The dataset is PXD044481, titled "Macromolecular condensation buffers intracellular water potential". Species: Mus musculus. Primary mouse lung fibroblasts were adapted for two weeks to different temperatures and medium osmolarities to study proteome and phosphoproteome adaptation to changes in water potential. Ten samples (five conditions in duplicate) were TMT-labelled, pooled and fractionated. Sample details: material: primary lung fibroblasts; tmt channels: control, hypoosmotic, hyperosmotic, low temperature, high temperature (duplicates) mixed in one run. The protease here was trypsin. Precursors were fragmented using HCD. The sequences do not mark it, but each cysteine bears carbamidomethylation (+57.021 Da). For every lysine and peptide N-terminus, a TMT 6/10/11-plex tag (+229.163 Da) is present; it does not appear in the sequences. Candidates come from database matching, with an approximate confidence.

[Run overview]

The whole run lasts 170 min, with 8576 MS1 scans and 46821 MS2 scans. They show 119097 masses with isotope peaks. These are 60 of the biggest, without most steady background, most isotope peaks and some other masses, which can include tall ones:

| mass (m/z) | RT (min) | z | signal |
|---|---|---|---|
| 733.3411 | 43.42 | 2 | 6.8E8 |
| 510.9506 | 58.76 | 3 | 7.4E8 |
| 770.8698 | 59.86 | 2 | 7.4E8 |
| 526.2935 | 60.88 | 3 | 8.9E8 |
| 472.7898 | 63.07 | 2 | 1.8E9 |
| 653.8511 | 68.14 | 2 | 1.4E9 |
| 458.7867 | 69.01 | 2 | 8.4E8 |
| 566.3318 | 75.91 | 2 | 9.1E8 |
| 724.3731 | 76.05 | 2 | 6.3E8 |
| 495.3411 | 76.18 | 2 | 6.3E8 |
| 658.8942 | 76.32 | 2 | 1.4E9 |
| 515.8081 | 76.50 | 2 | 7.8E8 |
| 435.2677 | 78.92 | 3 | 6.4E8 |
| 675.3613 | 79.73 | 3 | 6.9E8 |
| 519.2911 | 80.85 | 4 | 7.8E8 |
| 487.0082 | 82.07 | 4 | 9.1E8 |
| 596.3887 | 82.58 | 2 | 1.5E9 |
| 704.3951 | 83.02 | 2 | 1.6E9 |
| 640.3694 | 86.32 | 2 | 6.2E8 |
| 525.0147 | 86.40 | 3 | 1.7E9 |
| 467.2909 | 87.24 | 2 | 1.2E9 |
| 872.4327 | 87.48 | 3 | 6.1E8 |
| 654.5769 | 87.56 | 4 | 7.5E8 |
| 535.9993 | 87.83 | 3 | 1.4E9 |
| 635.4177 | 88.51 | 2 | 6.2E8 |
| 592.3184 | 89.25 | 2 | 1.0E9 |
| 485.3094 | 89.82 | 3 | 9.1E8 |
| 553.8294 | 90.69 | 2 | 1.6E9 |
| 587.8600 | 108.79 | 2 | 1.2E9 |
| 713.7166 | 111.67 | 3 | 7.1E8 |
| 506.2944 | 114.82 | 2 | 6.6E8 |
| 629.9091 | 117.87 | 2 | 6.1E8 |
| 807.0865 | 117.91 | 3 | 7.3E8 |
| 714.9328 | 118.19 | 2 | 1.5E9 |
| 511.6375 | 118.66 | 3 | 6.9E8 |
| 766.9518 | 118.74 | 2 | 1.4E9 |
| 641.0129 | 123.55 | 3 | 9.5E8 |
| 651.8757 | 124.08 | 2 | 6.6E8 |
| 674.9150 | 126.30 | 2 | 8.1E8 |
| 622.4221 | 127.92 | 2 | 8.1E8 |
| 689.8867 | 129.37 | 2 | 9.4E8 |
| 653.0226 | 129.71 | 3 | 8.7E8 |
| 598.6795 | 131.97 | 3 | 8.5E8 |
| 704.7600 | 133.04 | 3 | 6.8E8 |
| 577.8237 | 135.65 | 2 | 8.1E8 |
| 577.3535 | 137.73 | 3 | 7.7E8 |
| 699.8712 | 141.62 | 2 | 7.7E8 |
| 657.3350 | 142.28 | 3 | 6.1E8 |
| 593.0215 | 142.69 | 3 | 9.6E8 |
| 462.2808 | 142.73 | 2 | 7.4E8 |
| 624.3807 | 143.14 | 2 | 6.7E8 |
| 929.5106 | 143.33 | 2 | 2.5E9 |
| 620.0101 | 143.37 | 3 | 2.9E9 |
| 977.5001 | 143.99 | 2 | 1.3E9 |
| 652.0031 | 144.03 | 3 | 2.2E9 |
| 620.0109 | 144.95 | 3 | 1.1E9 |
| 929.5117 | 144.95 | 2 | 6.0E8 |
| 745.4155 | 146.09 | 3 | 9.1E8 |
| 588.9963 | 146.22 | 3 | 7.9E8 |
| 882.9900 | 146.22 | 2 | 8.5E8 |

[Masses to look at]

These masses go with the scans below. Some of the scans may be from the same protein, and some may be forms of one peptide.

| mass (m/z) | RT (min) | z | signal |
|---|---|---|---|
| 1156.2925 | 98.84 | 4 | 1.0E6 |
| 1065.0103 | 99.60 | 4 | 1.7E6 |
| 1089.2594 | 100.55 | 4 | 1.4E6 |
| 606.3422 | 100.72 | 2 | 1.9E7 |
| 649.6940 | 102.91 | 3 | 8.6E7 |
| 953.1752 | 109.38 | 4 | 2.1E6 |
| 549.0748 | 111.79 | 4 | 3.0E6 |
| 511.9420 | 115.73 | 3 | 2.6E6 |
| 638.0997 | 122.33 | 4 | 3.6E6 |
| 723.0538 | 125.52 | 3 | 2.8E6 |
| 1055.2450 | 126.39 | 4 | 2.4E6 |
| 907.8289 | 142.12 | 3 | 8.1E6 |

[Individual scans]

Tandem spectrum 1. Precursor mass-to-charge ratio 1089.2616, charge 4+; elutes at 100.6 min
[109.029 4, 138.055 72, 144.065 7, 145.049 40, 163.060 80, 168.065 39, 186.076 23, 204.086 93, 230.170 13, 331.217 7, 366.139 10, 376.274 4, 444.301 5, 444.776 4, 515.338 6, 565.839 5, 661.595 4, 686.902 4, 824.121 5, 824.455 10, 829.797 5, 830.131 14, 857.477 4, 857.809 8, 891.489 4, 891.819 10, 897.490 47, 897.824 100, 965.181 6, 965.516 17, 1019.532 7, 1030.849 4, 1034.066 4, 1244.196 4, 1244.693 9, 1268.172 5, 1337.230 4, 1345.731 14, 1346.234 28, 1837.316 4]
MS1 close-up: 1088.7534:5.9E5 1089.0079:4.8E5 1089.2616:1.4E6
Annotated peaks: 897.824 -> Y1^3 M+1; 204.086 -> HexNAc; 138.055 -> HexNAc fragment; 897.490 -> Y1^3; 168.065 -> HexNAc-2H2O; 1346.234 -> Y1^2 M+1; 186.076 -> HexNAc-H2O; 965.516 -> Y2^3 M+1; 830.131 -> Y0^3 M+1; 1345.731 -> Y1^2; 230.170 -> cleaved tag; 366.139 -> HexHexNAc; 1244.693 -> Y0^2 M+1; 144.065 -> HexNAc fragment; 331.217 -> b1; 515.338 -> b3; 965.181 -> Y2^3; 829.797 -> Y0^3; 565.839 -> y7^2; 444.301 -> b2; 444.776 -> y5^2; 376.274 -> y1; 1244.196 -> Y0^2; 686.902 -> y9^2
Match: TLAGEN[+1864.6342]QTALEIEELNRK at M+2 - 90%

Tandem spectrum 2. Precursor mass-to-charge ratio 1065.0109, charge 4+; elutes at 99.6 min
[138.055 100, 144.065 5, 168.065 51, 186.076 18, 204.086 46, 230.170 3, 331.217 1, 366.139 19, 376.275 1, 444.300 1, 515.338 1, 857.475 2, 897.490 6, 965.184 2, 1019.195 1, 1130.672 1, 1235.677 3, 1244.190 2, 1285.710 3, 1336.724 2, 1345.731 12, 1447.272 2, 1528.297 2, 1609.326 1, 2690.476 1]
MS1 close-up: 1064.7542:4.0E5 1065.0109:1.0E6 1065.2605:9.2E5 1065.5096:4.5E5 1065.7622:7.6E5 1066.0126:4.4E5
Annotated peaks: 138.055 -> HexNAc fragment; 168.065 -> HexNAc-2H2O; 204.086 -> HexNAc; 366.139 -> HexHexNAc; 186.076 -> HexNAc-H2O; 1345.731 -> Y1^2; 897.490 -> Y1^3; 144.065 -> HexNAc fragment; 230.170 -> cleaved tag; 1244.190 -> Y0^2; 1447.272 -> Y2^2; 1528.297 -> Y3^2; 965.184 -> Y2^3; 331.217 -> b1; 515.338 -> b3; 444.300 -> b2; 376.275 -> y1; 2690.476 -> Y1; 1609.326 -> Y4^2; 1019.195 -> Y3^3; 1130.672 -> y7
Match: TLAGENQTALEIEELNRK with an N-glycan of about 1769 Da, composition not settled, taking the precursor as the M+1 isotope peak - 90%

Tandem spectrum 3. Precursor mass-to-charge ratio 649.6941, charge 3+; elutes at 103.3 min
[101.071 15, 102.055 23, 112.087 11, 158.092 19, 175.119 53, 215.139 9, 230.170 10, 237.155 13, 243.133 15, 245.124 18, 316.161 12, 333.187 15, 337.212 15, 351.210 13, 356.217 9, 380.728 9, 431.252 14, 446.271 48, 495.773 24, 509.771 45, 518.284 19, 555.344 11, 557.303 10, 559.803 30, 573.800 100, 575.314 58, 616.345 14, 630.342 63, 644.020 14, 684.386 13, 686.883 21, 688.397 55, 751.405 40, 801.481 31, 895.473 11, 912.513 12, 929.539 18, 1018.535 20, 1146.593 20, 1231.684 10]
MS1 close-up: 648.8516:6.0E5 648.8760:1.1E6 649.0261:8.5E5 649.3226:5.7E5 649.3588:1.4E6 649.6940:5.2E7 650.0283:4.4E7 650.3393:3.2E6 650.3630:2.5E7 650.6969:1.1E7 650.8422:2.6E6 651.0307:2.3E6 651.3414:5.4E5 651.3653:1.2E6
Annotated peaks: 573.800 -> b8^2; 630.342 -> b9^2; 575.314 -> y5; 688.397 -> y6; 175.119 -> y1; 446.271 -> y4; 509.771 -> b7^2; 751.405 -> b11^2; 801.481 -> y7; 102.055 -> imm(E); 686.883 -> b10^2; 1146.593 -> b8; 1018.535 -> b7; 158.092 -> y1-NH3; 245.124 -> y2-NH3; 929.539 -> y8; 333.187 -> y3; 243.133 -> internal-IE; 101.071 -> imm(Q); 644.020 -> precursor-NH3^3; 684.386 -> b4-NH3; 351.210 -> b4^2; 237.155 -> b2^2; 912.513 -> y8-NH3; 316.161 -> y3-NH3; 112.087 -> imm(R-NH3); 555.344 -> b3-NH3; 557.303 -> y5-H2O; 230.170 -> cleaved tag; 215.139 -> internal-IE-CO; 356.217 -> internal-LIE
Match: SRVESTEQLIEIASR - 99%

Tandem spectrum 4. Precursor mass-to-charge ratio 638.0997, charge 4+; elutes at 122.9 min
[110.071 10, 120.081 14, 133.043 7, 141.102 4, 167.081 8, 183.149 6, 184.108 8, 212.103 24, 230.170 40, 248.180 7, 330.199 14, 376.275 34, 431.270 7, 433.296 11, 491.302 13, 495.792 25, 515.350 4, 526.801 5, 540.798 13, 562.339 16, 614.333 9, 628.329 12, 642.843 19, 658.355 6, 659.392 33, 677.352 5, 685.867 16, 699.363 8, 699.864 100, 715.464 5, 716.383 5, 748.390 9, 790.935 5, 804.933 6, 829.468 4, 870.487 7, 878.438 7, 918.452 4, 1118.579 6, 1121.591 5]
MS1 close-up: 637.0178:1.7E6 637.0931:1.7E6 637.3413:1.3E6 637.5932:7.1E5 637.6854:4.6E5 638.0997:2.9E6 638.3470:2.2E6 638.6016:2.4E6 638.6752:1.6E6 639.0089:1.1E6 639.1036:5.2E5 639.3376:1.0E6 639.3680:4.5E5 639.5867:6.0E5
Annotated peaks: 699.864 -> b8^2; 230.170 -> cleaved tag; 376.275 -> y1; 659.392 -> y4; 212.103 -> internal-NP; 642.843 -> b7^2; 562.339 -> y3; 330.199 -> y4^2; 120.081 -> imm(F); 540.798 -> b5^2; 491.302 -> y2; 748.390 -> b9^2; 614.333 -> b6^2; 184.108 -> internal-NP-CO; 133.043 -> imm(C(cam)); 870.487 -> y6; 804.933 -> b10^2
Match: CKEGFFGNPLAPNPADK - 99%

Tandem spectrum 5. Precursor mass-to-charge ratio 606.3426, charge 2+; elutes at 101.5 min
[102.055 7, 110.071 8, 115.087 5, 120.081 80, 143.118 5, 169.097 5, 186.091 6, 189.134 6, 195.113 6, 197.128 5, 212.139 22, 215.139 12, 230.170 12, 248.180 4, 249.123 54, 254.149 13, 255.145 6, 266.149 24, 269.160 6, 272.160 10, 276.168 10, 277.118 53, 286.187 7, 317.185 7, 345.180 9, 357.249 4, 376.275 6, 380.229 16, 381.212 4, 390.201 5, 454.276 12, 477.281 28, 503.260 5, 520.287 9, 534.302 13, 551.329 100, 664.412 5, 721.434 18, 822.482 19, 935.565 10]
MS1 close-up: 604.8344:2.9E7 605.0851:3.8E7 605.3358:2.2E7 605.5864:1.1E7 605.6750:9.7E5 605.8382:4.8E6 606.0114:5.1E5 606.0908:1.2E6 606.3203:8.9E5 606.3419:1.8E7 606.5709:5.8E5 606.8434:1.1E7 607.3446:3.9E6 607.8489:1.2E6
Annotated peaks: none made
Match: no confident match

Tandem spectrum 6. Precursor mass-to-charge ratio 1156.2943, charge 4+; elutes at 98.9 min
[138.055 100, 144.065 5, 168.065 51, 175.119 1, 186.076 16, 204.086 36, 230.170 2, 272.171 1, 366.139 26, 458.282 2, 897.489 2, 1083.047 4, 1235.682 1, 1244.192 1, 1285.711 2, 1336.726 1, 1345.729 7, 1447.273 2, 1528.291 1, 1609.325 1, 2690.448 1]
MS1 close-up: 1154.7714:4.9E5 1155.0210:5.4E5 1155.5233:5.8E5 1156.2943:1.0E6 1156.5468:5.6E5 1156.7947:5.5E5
Annotated peaks: none made
Match: no peptide assigned

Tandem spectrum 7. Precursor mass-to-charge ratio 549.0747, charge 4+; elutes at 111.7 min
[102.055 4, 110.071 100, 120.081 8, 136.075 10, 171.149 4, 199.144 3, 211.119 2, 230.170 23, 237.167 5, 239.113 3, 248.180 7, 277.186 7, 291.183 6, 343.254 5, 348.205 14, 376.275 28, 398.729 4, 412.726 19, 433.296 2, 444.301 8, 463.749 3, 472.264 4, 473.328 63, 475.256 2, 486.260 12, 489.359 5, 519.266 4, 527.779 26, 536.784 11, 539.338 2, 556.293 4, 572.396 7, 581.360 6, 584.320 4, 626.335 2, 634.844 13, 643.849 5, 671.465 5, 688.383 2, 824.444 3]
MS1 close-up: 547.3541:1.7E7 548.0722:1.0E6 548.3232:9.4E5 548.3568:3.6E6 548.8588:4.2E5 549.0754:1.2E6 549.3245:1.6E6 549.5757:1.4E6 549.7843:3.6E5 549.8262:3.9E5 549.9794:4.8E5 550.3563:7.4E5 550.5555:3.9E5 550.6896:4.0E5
Annotated peaks: 110.071 -> imm(H); 473.328 -> y2; 376.275 -> y1; 527.779 -> b7-H2O^2; 230.170 -> cleaved tag; 412.726 -> b5^2; 348.205 -> b4^2; 634.844 -> b9-H2O^2; 486.260 -> b6^2; 536.784 -> b7^2; 444.301 -> b2; 120.081 -> imm(F); 572.396 -> y3; 581.360 -> b3; 291.183 -> b3^2; 671.465 -> y4; 343.254 -> b1; 237.167 -> y2^2; 643.849 -> b9^2; 584.320 -> b8-H2O^2; 171.149 -> internal-VV-CO; 102.055 -> imm(E); 199.144 -> internal-VV; 239.113 -> internal-TH; 824.444 -> b5; 211.119 -> internal-TH-CO; 475.256 -> b10^3
Match: LTHNEFTITHVVVPK - 99%

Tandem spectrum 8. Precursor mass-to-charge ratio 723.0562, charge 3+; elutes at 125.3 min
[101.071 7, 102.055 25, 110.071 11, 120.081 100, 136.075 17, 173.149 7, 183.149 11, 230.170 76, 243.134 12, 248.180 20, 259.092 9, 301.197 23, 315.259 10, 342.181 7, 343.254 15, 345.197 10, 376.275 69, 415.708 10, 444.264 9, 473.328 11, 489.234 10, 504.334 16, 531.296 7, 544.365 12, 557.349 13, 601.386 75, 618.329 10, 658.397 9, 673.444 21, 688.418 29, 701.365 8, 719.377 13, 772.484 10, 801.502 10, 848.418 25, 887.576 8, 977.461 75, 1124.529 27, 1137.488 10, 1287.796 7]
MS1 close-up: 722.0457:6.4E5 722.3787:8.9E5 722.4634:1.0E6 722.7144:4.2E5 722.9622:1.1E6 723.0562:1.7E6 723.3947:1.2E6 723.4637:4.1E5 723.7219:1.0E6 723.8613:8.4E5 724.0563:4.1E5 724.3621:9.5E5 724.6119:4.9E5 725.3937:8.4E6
Annotated peaks: 120.081 -> imm(F); 230.170 -> cleaved tag; 601.386 -> y3; 977.461 -> b7; 376.275 -> y1; 688.418 -> y4; 1124.529 -> b8; 848.418 -> b6; 102.055 -> imm(E); 301.197 -> y3^2; 504.334 -> y2; 719.377 -> b5; 243.134 -> internal-LE; 801.502 -> y5; 618.329 -> b4; 345.197 -> b1; 444.264 -> b2; 259.092 -> internal-EE; 701.365 -> b5-H2O; 531.296 -> b3; 101.071 -> imm(Q)
Match: DVSSTEEFLELSPQK - 99%
Likely interfering peptide: LVDTLPSIK, 2+, precursor 722.46. Ions: 557.349 -> b3; 658.397 -> b4; 673.444 -> y4; 887.576 -> y6

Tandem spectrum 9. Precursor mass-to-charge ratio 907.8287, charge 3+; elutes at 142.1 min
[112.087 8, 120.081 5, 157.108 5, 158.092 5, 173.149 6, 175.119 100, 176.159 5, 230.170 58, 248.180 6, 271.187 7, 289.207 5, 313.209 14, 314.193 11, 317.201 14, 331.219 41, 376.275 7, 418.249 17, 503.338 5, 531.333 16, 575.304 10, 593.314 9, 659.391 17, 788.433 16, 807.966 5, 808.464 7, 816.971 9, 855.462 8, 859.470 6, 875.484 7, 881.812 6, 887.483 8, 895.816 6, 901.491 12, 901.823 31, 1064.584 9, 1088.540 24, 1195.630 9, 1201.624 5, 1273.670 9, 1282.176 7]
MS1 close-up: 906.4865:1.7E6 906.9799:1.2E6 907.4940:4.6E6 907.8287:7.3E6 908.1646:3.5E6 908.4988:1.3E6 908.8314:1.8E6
Annotated peaks: 175.119 -> y1; 230.170 -> cleaved tag; 331.219 -> y2; 901.823 -> precursor-NH3^3; 1088.540 -> b8; 659.391 -> b4; 418.249 -> b2; 788.433 -> b5; 531.333 -> b3; 313.209 -> y2-H2O; 317.201 -> b1; 901.491 -> precursor-H2O^3; 314.193 -> y2-NH3; 575.304 -> y4-H2O; 1064.584 -> b15^2; 593.314 -> y4; 1195.630 -> b17^2; 816.971 -> y11^2; 1273.670 -> b18^2; 112.087 -> imm(R-NH3); 808.464 -> y11-NH3^2; 859.470 -> b6; 289.207 -> a1; 157.108 -> y1-H2O; 158.092 -> y1-NH3; 807.966 -> y11-H2O^2; 503.338 -> a3; 120.081 -> imm(F); 1201.624 -> b9
Match: STLQEANDILNNLKDFDRR at M+1 - 99%

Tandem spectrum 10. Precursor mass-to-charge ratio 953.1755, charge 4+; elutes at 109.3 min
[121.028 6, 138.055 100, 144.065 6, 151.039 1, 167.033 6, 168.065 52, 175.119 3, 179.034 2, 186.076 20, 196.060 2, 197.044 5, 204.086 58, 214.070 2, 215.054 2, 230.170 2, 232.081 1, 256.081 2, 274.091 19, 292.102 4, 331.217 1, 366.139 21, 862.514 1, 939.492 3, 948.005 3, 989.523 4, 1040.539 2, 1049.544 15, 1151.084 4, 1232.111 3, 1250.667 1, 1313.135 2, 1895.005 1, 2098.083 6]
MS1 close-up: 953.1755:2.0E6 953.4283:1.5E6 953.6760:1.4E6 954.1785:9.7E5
Annotated peaks: 138.055 -> HexNAc fragment; 204.086 -> HexNAc; 168.065 -> HexNAc-2H2O; 366.139 -> HexHexNAc; 186.076 -> HexNAc-H2O; 274.091 -> NeuAc-H2O; 1049.544 -> Y1^2; 144.065 -> HexNAc fragment; 2098.083 -> Y1; 292.102 -> NeuAc; 1151.084 -> Y2^2; 948.005 -> Y0^2; 1232.111 -> Y3^2; 175.119 -> y1; 1313.135 -> Y4^2; 230.170 -> cleaved tag; 862.514 -> y7; 1895.005 -> Y0; 1250.667 -> y11; 331.217 -> b1
Match: TAN[+1913.6770]ETSAEAYNLLLR at M+1 - 90%

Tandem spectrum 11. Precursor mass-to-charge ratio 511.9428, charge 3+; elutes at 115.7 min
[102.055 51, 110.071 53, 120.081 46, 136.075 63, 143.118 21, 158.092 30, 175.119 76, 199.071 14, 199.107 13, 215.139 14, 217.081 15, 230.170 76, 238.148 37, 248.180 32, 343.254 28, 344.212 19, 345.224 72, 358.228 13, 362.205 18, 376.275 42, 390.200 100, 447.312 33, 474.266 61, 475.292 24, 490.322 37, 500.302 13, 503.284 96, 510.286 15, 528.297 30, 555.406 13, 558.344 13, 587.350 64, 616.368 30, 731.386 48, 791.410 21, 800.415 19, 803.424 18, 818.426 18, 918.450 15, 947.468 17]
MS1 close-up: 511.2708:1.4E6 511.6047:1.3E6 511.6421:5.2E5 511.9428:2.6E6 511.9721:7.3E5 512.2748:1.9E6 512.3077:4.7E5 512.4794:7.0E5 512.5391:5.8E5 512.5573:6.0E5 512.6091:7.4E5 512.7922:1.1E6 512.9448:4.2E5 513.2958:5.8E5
Annotated peaks: 390.200 -> b1; 503.284 -> b2; 230.170 -> cleaved tag; 175.119 -> y1; 345.224 -> y3; 587.350 -> y5; 474.266 -> y4; 102.055 -> imm(E); 158.092 -> y1-NH3; 616.368 -> b3; 475.292 -> a2; 800.415 -> b5-H2O; 803.424 -> y7; 818.426 -> b5; 362.205 -> a1; 947.468 -> b6; 918.450 -> y8; 217.081 -> internal-SE; 199.071 -> internal-SE-H2O
Match: CILDSELEGIR - 99%

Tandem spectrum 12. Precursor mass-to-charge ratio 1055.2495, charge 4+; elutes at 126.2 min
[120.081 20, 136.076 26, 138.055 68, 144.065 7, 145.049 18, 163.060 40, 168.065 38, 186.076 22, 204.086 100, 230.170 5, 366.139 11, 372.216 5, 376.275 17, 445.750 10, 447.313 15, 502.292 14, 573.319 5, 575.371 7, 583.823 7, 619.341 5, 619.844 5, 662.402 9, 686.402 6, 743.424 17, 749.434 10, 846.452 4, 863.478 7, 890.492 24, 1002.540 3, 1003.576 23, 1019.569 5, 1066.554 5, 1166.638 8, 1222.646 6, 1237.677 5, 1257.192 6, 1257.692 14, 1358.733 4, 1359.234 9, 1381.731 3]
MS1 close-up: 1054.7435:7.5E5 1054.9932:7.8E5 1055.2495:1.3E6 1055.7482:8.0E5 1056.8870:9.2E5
Annotated peaks: 204.086 -> HexNAc; 138.055 -> HexNAc fragment; 168.065 -> HexNAc-2H2O; 136.076 -> imm(Y); 890.492 -> b7; 1003.576 -> b8; 186.076 -> HexNAc-H2O; 120.081 -> imm(F); 743.424 -> b6; 376.275 -> y1; 447.313 -> y2; 1257.692 -> Y0^2 M+1; 366.139 -> HexHexNAc; 749.434 -> y5; 1359.234 -> Y1^2 M+1; 662.402 -> y4; 1166.638 -> b9; 575.371 -> y3; 863.478 -> y6; 144.065 -> HexNAc fragment; 686.402 -> b5; 1257.192 -> Y0^2; 1019.569 -> y8; 230.170 -> cleaved tag; 1237.677 -> b10; 573.319 -> b4; 1358.733 -> Y1^2; 846.452 -> y6-NH3; 1002.540 -> y8-NH3; 1381.731 -> b12
Match: GQTGLGFLYASGLGVN[+1702.5813]SSQAK at M+2 - 90%

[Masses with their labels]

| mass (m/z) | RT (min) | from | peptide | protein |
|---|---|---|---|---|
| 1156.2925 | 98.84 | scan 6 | no label | - |
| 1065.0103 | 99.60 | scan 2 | TLAGENQTALEIEELNRK carrying about 1769 Da of N-glycan of unsettled composition, taking the precursor as the M+1 isotope peak | Lamc1 |
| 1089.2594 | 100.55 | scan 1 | TLAGEN[+1864.6342]QTALEIEELNRK at M+2 | Lamc1 |
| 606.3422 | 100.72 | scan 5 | no label | - |
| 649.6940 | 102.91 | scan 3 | SRVESTEQLIEIASR | Lamc1 |
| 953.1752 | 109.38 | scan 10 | TAN[+1913.6770]ETSAEAYNLLLR at M+1 | Lamc1 |
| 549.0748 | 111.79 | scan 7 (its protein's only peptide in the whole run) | LTHNEFTITHVVVPK | Stambpl1 (rests on one peptide) |
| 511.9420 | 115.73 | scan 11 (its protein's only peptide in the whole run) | CILDSELEGIR | Gcat (rests on one peptide) |
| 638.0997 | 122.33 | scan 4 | CKEGFFGNPLAPNPADK | Lamc1 |
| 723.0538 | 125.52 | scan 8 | DVSSTEEFLELSPQK | Gan |
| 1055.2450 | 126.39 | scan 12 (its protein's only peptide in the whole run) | GQTGLGFLYASGLGVN[+1702.5813]SSQAK at M+2 | Sel1l (rests on one peptide) |
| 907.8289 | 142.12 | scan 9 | STLQEANDILNNLKDFDRR at M+1 | Lamc1 |

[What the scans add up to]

- Scans 1, 2, 3, 4, 9 and 10: 5 peptides of Laminin subunit gamma-1 (Lamc1, P02468). These scans cover residues 862-878, 1134-1148, 1201-1233 and 1356-1374 of its 1607 residues.